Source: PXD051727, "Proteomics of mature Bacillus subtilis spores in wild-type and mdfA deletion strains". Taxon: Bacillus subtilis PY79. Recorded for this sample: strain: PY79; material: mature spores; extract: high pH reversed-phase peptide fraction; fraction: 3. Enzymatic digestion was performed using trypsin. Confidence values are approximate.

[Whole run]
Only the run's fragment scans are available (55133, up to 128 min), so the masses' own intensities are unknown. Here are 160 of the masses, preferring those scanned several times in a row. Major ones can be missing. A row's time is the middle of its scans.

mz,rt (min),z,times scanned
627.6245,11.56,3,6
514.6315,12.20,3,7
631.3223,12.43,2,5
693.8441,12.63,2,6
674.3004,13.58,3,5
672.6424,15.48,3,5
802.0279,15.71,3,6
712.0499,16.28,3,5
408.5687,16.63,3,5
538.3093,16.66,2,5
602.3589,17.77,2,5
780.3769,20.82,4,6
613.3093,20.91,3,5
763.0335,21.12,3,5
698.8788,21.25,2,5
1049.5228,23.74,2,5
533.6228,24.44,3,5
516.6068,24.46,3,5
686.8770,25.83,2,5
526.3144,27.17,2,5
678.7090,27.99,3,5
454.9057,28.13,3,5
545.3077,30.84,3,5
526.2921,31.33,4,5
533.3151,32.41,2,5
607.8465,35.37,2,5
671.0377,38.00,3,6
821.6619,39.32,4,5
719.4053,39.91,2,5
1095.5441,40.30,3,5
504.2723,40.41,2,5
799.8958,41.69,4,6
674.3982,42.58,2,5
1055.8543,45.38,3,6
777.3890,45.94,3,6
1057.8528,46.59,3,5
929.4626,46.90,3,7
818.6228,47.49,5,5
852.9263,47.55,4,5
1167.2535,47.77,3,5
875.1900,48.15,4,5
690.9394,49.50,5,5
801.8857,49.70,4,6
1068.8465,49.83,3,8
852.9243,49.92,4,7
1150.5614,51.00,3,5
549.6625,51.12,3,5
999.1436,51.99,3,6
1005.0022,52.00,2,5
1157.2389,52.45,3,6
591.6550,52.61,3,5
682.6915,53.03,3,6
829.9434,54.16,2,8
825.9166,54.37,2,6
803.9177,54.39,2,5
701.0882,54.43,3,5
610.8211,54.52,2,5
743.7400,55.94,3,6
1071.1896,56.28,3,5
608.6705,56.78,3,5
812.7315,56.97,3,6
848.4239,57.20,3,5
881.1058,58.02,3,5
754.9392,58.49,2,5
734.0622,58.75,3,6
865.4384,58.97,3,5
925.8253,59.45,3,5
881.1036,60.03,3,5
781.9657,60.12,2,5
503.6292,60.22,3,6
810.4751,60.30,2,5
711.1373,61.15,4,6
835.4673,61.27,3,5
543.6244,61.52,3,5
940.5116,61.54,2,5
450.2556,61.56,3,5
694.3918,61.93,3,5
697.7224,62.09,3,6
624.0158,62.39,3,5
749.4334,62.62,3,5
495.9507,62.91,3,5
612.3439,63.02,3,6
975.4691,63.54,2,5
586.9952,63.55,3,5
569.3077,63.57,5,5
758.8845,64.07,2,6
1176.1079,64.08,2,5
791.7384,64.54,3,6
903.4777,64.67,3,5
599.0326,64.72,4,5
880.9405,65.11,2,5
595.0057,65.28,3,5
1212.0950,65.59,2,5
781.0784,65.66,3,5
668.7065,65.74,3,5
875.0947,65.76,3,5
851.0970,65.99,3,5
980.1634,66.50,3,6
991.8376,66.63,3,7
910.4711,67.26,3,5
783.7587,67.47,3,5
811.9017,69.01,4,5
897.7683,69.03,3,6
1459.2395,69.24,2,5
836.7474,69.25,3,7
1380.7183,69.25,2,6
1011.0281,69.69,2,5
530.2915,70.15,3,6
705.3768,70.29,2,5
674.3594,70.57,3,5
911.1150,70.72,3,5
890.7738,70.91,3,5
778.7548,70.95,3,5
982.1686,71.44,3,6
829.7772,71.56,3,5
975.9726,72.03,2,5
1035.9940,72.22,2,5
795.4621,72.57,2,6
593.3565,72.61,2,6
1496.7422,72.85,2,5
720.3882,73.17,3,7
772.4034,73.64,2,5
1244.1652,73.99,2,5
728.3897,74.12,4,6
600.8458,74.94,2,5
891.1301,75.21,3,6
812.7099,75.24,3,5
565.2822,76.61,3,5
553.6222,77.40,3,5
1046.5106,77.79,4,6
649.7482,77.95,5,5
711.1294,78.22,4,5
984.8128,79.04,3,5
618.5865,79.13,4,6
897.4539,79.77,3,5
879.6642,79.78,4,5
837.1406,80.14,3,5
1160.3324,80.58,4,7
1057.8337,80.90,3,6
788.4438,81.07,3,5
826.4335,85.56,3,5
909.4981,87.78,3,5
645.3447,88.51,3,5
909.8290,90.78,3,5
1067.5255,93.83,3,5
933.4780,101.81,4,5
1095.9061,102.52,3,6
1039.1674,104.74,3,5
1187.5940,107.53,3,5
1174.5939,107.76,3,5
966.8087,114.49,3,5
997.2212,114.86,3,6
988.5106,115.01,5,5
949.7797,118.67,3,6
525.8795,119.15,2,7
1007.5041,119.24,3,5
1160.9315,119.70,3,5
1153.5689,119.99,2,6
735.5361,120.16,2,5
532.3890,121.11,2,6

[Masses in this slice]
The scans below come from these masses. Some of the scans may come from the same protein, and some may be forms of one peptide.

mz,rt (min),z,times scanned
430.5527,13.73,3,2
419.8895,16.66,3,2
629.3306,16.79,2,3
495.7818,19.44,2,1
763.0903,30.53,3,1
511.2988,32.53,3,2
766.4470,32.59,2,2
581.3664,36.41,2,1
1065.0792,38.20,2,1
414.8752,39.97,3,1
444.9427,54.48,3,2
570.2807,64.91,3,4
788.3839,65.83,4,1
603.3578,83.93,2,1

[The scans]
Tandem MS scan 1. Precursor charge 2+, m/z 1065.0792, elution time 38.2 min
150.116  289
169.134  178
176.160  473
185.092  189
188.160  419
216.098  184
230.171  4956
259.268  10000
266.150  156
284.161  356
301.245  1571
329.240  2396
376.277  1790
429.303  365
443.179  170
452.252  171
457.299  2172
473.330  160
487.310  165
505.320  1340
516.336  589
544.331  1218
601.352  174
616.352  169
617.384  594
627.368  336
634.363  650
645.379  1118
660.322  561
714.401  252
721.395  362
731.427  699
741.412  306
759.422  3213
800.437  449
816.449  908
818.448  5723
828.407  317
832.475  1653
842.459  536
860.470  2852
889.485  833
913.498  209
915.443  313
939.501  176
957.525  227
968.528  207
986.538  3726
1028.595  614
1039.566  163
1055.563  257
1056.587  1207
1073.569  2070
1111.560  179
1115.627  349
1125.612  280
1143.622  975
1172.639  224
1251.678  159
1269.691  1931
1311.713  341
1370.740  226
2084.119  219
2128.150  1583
Likeliest peptide: (tmt)-VQSTNTPVSPAPSEEK(tmt)
ID confidence: high, 99%
From: Ribonuclease R (rnr, O32231)
Explained peaks:
y1	376.277
y2	505.320
y3	634.363
y4	721.395
y5	818.448
y6	889.485
y7	986.538
y8	1073.569
y9	1172.639
y10	1269.691
y11	1370.740
b1	329.240
b2	457.299
b3	544.331
b4	645.379
b5	759.422
b6	860.470
b7	957.525
b8	1056.587
b9	1143.622
b11	1311.713
y2-H2O	487.310
y3-H2O	616.352
y5-H2O	800.437
y7-H2O	968.528
y8-H2O	1055.563
y10-H2O	1251.678
b4-H2O	627.368
b5-H2O	741.412
b6-H2O	842.459
b8-NH3	1039.566
b9-H2O	1125.612
a1	301.245
a2	429.303
a3	516.336
a4	617.384
a5	731.427
a6	832.475
a8	1028.595
a9	1115.627
internal SP	185.092
internal QS	216.098
internal PAP	266.150
internal PVS	284.161
internal PSEE	443.179
internal PVSPA	452.252
whole tag	230.171

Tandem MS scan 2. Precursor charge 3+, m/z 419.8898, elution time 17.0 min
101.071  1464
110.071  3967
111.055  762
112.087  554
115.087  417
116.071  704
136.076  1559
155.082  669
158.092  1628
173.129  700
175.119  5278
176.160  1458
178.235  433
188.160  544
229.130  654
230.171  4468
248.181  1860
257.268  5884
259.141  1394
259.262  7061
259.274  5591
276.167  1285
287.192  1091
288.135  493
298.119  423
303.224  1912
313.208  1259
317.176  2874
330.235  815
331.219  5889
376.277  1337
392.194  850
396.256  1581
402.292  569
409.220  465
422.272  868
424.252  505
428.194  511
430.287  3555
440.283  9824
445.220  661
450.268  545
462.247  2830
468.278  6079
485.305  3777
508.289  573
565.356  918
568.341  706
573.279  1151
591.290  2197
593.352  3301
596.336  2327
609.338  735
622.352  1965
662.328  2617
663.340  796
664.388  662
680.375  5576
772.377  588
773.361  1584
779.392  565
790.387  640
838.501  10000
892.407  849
Likeliest peptide: (tmt)-THQAEWTR
ID confidence: high, 99%
From: Stage V sporulation protein AE (spoVAEA, P40870)
Explained peaks:
y1	175.119
y2	276.167
y3	462.247
y4	591.290
y5	662.328
y6	790.387
b1	331.219
b2	468.278
b3	596.336
y1-NH3	158.092
y2-NH3	259.141
y3-NH3	445.220
y4-H2O	573.279
y6-H2O	772.377
y6-NH3	773.361
b2-H2O	450.268
b5-NH3	779.392
a1	303.224
a2	440.283
a3	568.341
imm Q	101.071
imm H	110.071
imm R-NH3	112.087
whole tag	230.171

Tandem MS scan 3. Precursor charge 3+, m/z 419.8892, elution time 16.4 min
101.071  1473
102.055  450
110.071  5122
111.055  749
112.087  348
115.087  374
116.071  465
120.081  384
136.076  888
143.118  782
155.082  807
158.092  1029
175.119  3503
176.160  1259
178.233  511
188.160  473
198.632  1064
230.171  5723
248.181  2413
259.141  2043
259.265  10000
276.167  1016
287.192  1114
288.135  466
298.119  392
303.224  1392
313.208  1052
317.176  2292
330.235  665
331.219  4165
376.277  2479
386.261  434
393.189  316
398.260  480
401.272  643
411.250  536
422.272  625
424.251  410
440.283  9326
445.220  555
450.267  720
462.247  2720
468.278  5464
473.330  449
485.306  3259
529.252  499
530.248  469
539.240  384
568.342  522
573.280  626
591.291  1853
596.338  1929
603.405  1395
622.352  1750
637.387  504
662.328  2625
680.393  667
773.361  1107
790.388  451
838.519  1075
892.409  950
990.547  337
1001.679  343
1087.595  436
Same precursor as scan 2. Shared peaks include scan 2's b2, b3, y1, y2, y3, y4, y5 and y6.
Likeliest peptide: (tmt)-THQAEWTR
ID confidence: high, 99%
From: Stage V sporulation protein AE (spoVAEA, P40870)
Explained peaks:
y1	175.119
y2	276.167
y3	462.247
y4	591.291
y5	662.328
y6	790.388
b1	331.219
b2	468.278
b3	596.338
y1-NH3	158.092
y2-NH3	259.141
y3-NH3	445.220
y4-H2O	573.280
y6-NH3	773.361
b2-H2O	450.267
a1	303.224
a2	440.283
a3	568.342
internal WT	288.135
imm Q	101.071
imm E	102.055
imm H	110.071
imm R-NH3	112.087
whole tag	230.171

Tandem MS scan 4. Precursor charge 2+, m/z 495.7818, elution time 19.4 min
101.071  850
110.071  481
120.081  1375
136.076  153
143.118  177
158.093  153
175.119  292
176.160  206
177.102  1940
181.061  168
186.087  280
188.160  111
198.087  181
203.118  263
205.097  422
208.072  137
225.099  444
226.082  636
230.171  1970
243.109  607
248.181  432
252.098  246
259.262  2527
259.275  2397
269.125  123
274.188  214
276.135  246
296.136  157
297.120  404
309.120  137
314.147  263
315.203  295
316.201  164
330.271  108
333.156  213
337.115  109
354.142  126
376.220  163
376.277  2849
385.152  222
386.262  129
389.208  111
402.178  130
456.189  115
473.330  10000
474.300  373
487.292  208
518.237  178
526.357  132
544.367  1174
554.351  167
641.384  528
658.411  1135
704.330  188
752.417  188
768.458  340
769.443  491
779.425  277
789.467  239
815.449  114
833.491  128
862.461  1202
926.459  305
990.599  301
Likeliest peptide: GFQNAPK(tmt)
ID confidence: high, 98%
From: Ribonuclease R (rnr, O32231)
Explained peaks:
y1	376.277
y2	473.330
y3	544.367
y4	658.411
b2	205.097
b3	333.156
b5	518.237
y3-H2O	526.357
y4-NH3	641.384
y5-NH3	769.443
a2	177.102
internal NA-CO	158.093
internal NA	186.087
internal QN	243.109
internal FQ	276.135
internal QNA	314.147
imm Q	101.071
imm F	120.081
whole tag	230.171

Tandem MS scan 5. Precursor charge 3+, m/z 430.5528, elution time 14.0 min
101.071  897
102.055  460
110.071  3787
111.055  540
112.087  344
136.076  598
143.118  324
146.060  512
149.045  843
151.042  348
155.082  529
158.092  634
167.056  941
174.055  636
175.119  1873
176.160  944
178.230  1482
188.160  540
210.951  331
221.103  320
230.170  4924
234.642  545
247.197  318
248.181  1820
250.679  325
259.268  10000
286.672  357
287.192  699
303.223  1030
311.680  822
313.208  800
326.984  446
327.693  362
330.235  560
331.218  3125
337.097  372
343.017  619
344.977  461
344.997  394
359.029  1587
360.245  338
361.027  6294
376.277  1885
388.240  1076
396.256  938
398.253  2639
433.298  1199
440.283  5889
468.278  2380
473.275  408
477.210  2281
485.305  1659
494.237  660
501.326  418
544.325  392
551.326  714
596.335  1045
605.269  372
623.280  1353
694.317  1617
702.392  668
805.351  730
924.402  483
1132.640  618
Relative to scan 2, this peptide measures about 31.99 Da heavier. Shared peaks include that scan's b1, b2, b3 and y1. Moved by the same mass: scan 2's y3 to 494.237, y4 to 623.280, y5 to 694.317.
Likeliest peptide: (tmt)-THQAEW(diox)TR
ID confidence: fairly high, 90%
From: Stage V sporulation protein AE (spoVAEA, P40870)
Explained peaks:
y1	175.119
y3	494.237
y4	623.280
y5	694.317
b1	331.218
b2	468.278
b2 2+	234.642
b3	596.335
y1-NH3	158.092
y3-NH3	477.210
y4-H2O	605.269
y6-NH3	805.351
a1	303.223
a2	440.283
imm Q	101.071
imm E	102.055
imm H	110.071
imm R-NH3	112.087
whole tag	230.170

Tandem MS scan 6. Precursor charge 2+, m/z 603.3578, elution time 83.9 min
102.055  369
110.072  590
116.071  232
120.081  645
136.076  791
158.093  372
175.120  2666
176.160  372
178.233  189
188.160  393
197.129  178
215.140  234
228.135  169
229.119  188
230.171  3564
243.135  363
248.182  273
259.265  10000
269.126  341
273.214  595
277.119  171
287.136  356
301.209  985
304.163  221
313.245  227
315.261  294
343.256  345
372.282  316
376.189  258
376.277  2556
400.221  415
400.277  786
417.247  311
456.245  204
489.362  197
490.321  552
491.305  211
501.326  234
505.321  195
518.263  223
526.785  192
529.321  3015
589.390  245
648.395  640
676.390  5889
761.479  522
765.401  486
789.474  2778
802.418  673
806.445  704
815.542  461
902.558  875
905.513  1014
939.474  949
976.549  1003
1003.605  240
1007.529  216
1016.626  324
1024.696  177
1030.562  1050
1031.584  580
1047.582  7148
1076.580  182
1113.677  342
Likeliest peptide: (tmt)-AVEFILER
ID confidence: high, 99%
From: Stage V sporulation protein AE (spoVAEA, P40870)
Explained peaks:
y1	175.120
y2	304.163
y3	417.247
y6	806.445
y7	905.513
b1	301.209
b2	400.277
b3	529.321
b4	676.390
b5	789.474
b6	902.558
y1-NH3	158.093
y2-NH3	287.136
y3-NH3	400.221
a1	273.214
a2	372.282
a3	501.326
a4	648.395
a5	761.479
internal VEF	376.189
imm E	102.055
imm F	120.081
whole tag	230.171

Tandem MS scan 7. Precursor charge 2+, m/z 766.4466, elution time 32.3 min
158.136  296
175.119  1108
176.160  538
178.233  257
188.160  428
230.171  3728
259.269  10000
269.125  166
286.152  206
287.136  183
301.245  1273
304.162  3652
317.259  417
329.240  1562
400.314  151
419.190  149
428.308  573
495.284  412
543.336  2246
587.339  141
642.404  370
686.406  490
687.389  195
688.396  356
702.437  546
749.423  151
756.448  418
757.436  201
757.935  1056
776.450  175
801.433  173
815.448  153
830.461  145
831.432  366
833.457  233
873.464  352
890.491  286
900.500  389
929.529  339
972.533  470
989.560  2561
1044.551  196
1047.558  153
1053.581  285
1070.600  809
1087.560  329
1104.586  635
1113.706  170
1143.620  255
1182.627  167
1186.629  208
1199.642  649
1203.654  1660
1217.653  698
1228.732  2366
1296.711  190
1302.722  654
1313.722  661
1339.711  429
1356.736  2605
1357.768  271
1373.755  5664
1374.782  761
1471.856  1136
Likeliest peptide: (tmt)-VVDVNK(tmt)DER
ID confidence: high, 99%
From: Ribonuclease R (rnr, O32231)
Explained peaks:
y1	175.119
y2	304.162
y3	419.190
y4	776.450
y5	890.491
y6	989.560
y6 2+	495.284
y7	1104.586
y8	1203.654
b1	329.240
b2	428.308
b3	543.336
b4	642.404
b5	756.448
b6	1113.706
b7	1228.732
b8	1357.768
y2-H2O	286.152
y2-NH3	287.136
y5-NH3	873.464
y6-NH3	972.533
y7-NH3	1087.560
y8-NH3	1186.629
a1	301.245
a2	400.314
prec-H2O 2+	757.436
prec-NH3 2+	757.935
internal NK(tmt)D	587.339
internal DVNK(tmt)	686.406
whole tag	230.171

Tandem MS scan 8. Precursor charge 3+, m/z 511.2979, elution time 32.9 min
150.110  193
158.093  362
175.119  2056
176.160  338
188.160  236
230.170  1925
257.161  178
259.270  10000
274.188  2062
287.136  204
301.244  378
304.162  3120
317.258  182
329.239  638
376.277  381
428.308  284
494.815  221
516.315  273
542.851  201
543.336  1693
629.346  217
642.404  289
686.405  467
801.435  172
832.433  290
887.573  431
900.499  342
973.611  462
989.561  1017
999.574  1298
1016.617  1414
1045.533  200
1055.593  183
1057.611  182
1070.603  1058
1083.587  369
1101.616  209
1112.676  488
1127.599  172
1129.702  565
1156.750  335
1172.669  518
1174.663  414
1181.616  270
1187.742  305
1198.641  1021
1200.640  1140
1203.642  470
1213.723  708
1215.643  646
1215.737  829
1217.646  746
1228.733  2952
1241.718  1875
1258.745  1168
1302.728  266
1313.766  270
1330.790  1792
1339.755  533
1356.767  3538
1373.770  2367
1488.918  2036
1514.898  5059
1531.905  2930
The same neutral mass as scan 7, at another charge. The peaks in common include that scan's b1, b2, b3, b4, b7, y1, y2 and y6.
Likeliest peptide: (tmt)-VVDVNK(tmt)DER
ID confidence: high, 99%
From: Ribonuclease R (rnr, O32231)
Explained peaks:
y1	175.119
y2	304.162
y6	989.561
b1	329.239
b2	428.308
b3	543.336
b4	642.404
b7	1228.733
y1-NH3	158.093
y2-NH3	287.136
b8-H2O	1339.755
a1	301.244
internal DVNK(tmt)	686.405
whole tag	230.170

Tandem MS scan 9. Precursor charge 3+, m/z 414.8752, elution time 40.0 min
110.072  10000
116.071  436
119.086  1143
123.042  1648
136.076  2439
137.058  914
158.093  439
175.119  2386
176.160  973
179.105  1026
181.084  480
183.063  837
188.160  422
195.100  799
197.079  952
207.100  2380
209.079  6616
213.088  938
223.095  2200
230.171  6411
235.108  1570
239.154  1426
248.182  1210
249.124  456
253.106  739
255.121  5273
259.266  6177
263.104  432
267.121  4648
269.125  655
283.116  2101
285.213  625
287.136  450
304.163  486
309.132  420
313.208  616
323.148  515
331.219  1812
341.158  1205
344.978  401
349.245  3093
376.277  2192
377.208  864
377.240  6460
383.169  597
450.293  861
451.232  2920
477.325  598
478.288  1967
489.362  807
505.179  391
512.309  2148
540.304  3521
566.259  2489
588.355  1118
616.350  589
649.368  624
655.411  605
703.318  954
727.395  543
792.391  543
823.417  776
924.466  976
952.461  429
Likeliest peptide: (tmt)-FYHDFER
ID confidence: high, 99%
From: Deoxyadenosine/deoxycytidine kinase (dck, P37529)
Explained peaks:
y1	175.119
y2	304.163
y3	451.232
y4	566.259
y5	703.318
b1	377.240
b2	540.304
b4	792.391
y1-NH3	158.093
y2-NH3	287.136
a1	349.245
a2	512.309
a3	649.368
imm H	110.072
imm Y	136.076
whole tag	230.171

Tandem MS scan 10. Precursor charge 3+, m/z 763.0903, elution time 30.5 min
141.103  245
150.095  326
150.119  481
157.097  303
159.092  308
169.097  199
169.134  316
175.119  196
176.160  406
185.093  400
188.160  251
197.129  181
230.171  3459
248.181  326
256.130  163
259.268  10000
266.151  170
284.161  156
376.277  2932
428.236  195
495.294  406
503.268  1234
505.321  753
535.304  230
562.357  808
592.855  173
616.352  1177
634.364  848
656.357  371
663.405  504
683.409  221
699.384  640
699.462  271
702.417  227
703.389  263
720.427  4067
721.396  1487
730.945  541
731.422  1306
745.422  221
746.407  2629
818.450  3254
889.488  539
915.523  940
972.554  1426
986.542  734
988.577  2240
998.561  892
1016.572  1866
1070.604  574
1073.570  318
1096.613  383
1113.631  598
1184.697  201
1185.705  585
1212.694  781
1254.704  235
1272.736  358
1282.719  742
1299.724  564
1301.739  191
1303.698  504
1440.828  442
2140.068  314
Likeliest peptide: (tmt)-RVQSTNTPVSPAPSEEK(tmt) with an M+2 precursor
ID confidence: high, 99%
From: Ribonuclease R (rnr, O32231)
Explained peaks:
y1	376.277
y2	505.321
y3	634.364
y4	721.396
y5	818.450
y6	889.488
y7	986.542
y8	1073.570
b6	915.523
b7	1016.572
b8	1113.631
b9	1212.694
b10	1299.724
y3-H2O	616.352
y4-H2O	703.389
b4-NH3	683.409
b7-H2O	998.561
a7	988.577
a9	1184.697
internal SPA	256.130
internal PAP	266.151
internal PVS	284.161
whole tag	230.171
a9 M+1	1185.705

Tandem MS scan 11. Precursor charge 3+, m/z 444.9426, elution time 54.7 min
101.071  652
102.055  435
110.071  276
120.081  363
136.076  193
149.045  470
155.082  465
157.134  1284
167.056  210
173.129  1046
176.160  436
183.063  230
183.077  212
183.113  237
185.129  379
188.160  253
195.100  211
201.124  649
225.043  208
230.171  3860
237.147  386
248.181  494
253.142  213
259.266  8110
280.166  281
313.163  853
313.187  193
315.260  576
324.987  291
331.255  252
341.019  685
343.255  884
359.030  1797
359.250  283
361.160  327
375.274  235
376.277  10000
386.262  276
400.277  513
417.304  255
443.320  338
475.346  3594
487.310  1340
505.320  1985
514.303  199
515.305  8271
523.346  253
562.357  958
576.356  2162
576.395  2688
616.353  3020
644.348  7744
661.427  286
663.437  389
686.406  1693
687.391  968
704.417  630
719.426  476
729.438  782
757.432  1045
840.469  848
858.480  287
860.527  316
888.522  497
Likeliest peptide: (tmt)-IGDEITVK(tmt)
ID confidence: high, 99%
From: Ribonuclease R (rnr, O32231)
Explained peaks:
y1	376.277
y2	475.346
y3	576.395
b1	343.255
b2	400.277
b3	515.305
b4	644.348
b5	757.432
b6	858.480
y1-NH3	359.250
b6-H2O	840.469
a1	315.260
a3	487.310
a4	616.353
a5	729.438
internal TV-CO	173.129
internal TV-H2O	183.113
internal TV	201.124
imm E	102.055
whole tag	230.171

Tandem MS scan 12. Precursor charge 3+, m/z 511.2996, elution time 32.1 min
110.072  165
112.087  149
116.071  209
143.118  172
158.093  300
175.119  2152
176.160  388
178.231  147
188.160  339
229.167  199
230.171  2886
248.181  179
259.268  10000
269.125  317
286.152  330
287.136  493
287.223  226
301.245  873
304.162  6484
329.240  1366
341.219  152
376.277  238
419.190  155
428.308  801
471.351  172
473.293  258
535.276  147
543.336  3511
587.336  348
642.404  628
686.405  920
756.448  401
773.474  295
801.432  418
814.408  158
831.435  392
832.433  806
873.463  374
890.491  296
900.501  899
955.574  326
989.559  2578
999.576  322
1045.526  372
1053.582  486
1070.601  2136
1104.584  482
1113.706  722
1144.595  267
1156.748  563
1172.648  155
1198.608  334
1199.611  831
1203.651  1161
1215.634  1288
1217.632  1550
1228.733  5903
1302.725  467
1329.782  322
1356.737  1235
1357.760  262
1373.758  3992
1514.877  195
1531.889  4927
The same neutral mass as scan 7, at another charge and at about the same time. Shared peaks include that scan's b7, y1, y2, y3, y5, y6, y7 and y8.
Likeliest peptide: (tmt)-VVDVNK(tmt)DER
ID confidence: high, 99%
From: Ribonuclease R (rnr, O32231)
Explained peaks:
y1	175.119
y2	304.162
y3	419.190
y5	890.491
y6	989.559
y7	1104.584
y8	1203.651
b1	329.240
b2	428.308
b3	543.336
b4	642.404
b5	756.448
b6	1113.706
b7	1228.733
y1-NH3	158.093
y2-H2O	286.152
y2-NH3	287.136
y5-NH3	873.463
a1	301.245
prec	1531.889
internal K(tmt)D	473.293
internal NK(tmt)D	587.336
internal DVNK(tmt)	686.405
imm R-NH3	112.087
whole tag	230.171

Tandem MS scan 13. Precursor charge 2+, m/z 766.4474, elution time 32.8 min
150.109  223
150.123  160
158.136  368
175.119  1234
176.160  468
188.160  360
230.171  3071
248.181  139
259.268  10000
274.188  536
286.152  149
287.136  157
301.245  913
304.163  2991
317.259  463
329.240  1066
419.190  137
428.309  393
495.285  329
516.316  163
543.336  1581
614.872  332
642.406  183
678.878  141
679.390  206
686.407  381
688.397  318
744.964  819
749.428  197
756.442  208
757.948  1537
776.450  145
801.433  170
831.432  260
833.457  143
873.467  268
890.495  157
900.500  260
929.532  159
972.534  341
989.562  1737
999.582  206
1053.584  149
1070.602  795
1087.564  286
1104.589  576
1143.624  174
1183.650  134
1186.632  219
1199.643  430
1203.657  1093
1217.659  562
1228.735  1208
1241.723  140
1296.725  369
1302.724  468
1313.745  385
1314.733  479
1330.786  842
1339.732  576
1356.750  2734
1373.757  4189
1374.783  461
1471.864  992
The same precursor as scan 7. Shared peaks include scan 7's y2, y3, y4, y5, y6, y6 2+, y7 and y8.
Likeliest peptide: (tmt)-VVDVNK(tmt)DER
ID confidence: high, 99%
From: Ribonuclease R (rnr, O32231)
Explained peaks:
y1	175.119
y2	304.163
y3	419.190
y4	776.450
y5	890.495
y6	989.562
y6 2+	495.285
y7	1104.589
y8	1203.657
b1	329.240
b2	428.309
b3	543.336
b4	642.406
b5	756.442
b7	1228.735
b7 2+	614.872
b8 2+	679.390
y2-H2O	286.152
y2-NH3	287.136
y5-NH3	873.467
y6-NH3	972.534
y7-NH3	1087.564
y8-NH3	1186.632
a1	301.245
internal DVNK(tmt)	686.407
whole tag	230.171

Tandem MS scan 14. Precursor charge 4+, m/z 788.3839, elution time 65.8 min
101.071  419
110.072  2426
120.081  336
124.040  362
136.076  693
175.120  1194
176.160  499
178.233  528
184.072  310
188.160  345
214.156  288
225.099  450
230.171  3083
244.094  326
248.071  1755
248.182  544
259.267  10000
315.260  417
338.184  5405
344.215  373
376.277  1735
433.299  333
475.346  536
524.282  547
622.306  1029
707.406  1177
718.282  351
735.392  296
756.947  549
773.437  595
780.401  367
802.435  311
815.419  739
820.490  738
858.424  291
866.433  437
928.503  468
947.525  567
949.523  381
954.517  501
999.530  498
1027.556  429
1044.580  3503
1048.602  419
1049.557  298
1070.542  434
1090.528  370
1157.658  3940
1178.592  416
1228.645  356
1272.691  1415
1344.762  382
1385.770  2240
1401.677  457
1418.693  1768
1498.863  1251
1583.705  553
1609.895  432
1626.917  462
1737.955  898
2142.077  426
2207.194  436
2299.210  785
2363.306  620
Likeliest peptide: no peptide assigned

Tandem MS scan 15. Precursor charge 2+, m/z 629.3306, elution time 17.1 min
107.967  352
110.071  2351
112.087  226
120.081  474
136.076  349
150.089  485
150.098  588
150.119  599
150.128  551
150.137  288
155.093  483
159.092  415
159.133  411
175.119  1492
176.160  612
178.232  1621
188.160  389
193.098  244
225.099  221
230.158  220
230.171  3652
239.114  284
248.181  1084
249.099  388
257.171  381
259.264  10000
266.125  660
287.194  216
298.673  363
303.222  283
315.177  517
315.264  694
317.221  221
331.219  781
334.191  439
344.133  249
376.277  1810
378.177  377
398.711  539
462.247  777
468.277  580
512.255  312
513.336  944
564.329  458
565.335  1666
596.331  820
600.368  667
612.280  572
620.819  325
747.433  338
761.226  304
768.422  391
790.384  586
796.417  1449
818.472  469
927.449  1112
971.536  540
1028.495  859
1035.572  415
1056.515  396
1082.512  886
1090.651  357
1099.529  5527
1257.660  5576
Same neutral mass as scan 3, at another charge. Shared peaks include that scan's b1, b2, b3, y1, y3 and y6.
Likeliest peptide: (tmt)-THQAEWTR
ID confidence: high, 99%
From: Stage V sporulation protein AE (spoVAEA, P40870)
Explained peaks:
y1	175.119
y3	462.247
y6	790.384
y7	927.449
b1	331.219
b2	468.277
b3	596.331
b4 2+	334.191
b5	796.417
b5 2+	398.711
a1	303.222
a5	768.422
prec-NH3 2+	620.819
prec	1257.660
imm H	110.071
imm R-NH3	112.087
imm W	159.092
whole tag	230.171

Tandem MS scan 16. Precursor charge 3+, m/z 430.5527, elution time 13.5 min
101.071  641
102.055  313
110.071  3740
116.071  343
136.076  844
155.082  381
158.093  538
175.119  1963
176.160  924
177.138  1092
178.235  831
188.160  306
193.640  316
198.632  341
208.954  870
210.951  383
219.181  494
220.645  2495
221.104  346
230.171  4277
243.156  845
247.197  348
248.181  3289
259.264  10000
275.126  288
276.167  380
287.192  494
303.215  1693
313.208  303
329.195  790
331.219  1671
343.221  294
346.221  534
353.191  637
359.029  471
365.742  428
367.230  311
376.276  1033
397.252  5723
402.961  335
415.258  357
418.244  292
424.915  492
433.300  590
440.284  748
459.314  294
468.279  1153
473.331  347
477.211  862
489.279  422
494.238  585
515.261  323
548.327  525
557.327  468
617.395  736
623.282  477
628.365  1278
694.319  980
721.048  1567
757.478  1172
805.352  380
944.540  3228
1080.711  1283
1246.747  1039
Same precursor as scan 5. Recurring here: scan 5's b1, b2, y1, y3, y4 and y5.
Likeliest peptide: (tmt)-THQAEW(diox)TR
ID confidence: fairly high, 90%
From: Stage V sporulation protein AE (spoVAEA, P40870)
Explained peaks:
y1	175.119
y2	276.167
y3	494.238
y4	623.282
y5	694.319
b1	331.219
b2	468.279
y1-NH3	158.093
y3-NH3	477.211
y6-NH3	805.352
a2	440.284
imm Q	101.071
imm E	102.055
imm H	110.071
whole tag	230.171

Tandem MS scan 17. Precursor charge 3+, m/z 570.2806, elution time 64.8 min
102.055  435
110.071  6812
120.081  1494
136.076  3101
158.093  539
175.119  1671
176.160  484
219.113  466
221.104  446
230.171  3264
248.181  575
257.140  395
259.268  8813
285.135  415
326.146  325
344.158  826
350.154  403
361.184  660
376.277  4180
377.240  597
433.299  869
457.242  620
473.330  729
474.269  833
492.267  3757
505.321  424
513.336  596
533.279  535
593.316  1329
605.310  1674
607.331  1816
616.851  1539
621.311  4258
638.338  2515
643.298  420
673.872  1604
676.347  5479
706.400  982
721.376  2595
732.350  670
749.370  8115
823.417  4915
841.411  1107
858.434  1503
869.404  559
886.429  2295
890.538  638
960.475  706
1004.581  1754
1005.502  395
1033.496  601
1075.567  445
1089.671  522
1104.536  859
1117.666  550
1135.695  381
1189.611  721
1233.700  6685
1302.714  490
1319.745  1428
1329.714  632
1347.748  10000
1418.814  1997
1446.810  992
Likeliest peptide: (tmt)-FDEQHFAMIGER
ID confidence: high, 99%
From: Ribonuclease R (rnr, O32231)
Explained peaks:
y1	175.119
y3	361.184
y4	474.269
y5	605.310
y6	676.347
y7	823.417
y8	960.475
b1	377.240
b2	492.267
b3	621.311
b4	749.370
b5	886.429
b6	1033.496
b7	1104.536
y1-NH3	158.093
y3-NH3	344.158
y4-NH3	457.242
b4-NH3	732.350
b5-NH3	869.404
a3	593.316
a4	721.376
a5	858.434
a6	1005.502
internal FA	219.113
internal HF-CO	257.140
internal HF	285.135
internal FAM	350.154
imm E	102.055
imm H	110.071
imm F	120.081
whole tag	230.171

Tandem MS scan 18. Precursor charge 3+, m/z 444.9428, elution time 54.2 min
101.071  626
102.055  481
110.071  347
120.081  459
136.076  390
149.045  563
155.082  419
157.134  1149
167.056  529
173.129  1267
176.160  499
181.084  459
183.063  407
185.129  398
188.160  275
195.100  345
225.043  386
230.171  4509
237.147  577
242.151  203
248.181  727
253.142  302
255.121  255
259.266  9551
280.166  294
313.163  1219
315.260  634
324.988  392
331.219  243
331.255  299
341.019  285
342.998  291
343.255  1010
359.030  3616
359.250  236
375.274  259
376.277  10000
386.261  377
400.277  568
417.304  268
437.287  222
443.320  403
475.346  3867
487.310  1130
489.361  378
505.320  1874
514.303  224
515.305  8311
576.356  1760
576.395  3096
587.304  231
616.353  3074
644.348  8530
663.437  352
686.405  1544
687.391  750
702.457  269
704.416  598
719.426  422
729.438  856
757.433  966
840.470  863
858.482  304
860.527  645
Same precursor as scan 11. Recurring here: that scan's b2, b3, b4, b5, b6, y1, y2 and y3.
Likeliest peptide: (tmt)-IGDEITVK(tmt)
ID confidence: high, 99%
From: Ribonuclease R (rnr, O32231)
Explained peaks:
y1	376.277
y2	475.346
y3	576.395
b1	343.255
b2	400.277
b3	515.305
b4	644.348
b5	757.433
b6	858.482
y1-NH3	359.250
b6-H2O	840.470
a1	315.260
a3	487.310
a4	616.353
a5	729.438
imm E	102.055
whole tag	230.171

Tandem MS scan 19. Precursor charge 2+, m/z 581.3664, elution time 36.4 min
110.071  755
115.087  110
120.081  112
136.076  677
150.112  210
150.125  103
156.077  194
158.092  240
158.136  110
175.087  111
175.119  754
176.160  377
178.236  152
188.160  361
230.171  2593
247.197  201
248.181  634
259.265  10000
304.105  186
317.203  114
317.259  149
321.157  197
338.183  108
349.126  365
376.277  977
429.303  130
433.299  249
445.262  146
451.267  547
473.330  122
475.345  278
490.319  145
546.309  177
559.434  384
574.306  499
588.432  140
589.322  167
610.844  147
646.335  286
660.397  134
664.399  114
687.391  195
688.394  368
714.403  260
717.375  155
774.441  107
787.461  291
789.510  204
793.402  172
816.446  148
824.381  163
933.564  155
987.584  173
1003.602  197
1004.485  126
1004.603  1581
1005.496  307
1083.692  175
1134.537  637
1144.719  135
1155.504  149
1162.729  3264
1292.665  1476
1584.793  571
Likeliest peptide: (tmt)-SGAELVK(tmt)
ID confidence: fairly high, 90%
From: Stage V sporulation protein AE (spoVAEA, P40870)
Explained peaks:
y1	376.277
y2	475.345
y3	588.432
b1	317.203
b3	445.262
b4	574.306
b5	687.391
a4	546.309
whole tag	230.171

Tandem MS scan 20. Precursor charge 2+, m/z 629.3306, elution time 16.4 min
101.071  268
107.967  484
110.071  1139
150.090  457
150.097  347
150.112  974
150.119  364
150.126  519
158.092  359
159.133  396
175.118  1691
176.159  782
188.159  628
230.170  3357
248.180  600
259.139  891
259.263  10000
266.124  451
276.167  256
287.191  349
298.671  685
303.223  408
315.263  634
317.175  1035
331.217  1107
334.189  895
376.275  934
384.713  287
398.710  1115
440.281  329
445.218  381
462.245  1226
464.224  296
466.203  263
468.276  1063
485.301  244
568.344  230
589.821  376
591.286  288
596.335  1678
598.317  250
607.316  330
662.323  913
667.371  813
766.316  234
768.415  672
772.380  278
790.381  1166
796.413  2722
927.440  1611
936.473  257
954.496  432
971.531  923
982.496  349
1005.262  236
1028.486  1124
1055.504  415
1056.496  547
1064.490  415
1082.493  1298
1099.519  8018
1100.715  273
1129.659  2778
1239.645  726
The same precursor as scan 15. The peaks in common include that scan's b3, b4 2+, b5, b5 2+, y1, y3, y6 and y7.
Likeliest peptide: (tmt)-THQAEWTR
ID confidence: high, 99%
From: Stage V sporulation protein AE (spoVAEA, P40870)
Explained peaks:
y1	175.118
y2	276.167
y3	462.245
y4	591.286
y5	662.323
y6	790.381
y7	927.440
y7 2+	464.224
b1	331.217
b2	468.276
b3	596.335
b4	667.371
b4 2+	334.189
b5	796.413
b5 2+	398.710
b6	982.496
y1-NH3	158.092
y2-NH3	259.139
y3-NH3	445.218
a1	303.223
a2	440.281
a3	568.344
a5	768.415
a6	954.496
internal HQAE	466.203
imm Q	101.071
imm H	110.071
whole tag	230.170

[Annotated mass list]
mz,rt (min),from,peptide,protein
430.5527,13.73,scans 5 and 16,(tmt)-THQAEW(diox)TR,spoVAEA
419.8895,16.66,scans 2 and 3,(tmt)-THQAEWTR,spoVAEA
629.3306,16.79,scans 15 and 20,(tmt)-THQAEWTR,spoVAEA
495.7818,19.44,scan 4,GFQNAPK(tmt),rnr
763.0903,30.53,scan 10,(tmt)-RVQSTNTPVSPAPSEEK(tmt) with an M+2 precursor,rnr
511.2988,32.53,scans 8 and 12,(tmt)-VVDVNK(tmt)DER,rnr
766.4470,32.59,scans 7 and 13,(tmt)-VVDVNK(tmt)DER,rnr
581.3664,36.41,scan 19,(tmt)-SGAELVK(tmt),spoVAEA
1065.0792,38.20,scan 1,(tmt)-VQSTNTPVSPAPSEEK(tmt),rnr
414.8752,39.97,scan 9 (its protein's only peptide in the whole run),(tmt)-FYHDFER,dck (rests on one peptide)
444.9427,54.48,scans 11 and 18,(tmt)-IGDEITVK(tmt),rnr
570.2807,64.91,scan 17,(tmt)-FDEQHFAMIGER,rnr
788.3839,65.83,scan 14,not assigned,-
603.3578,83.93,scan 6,(tmt)-AVEFILER,spoVAEA

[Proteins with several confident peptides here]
- Scans 1, 4, 7, 8, 10, 11, 12, 13, 17 and 18: 6 peptides of Ribonuclease R (rnr, O32231). These scans cover residues 667-678, 685-701, 735-751 and 766-772 of its 779 residues.
- Scans 2, 3, 5, 6, 15, 16, 19 and 20: 3 peptides of Stage V sporulation protein AE (spoVAEA, P40870). These scans cover residues 44-50, 100-107 and 177-184 of its 203 residues.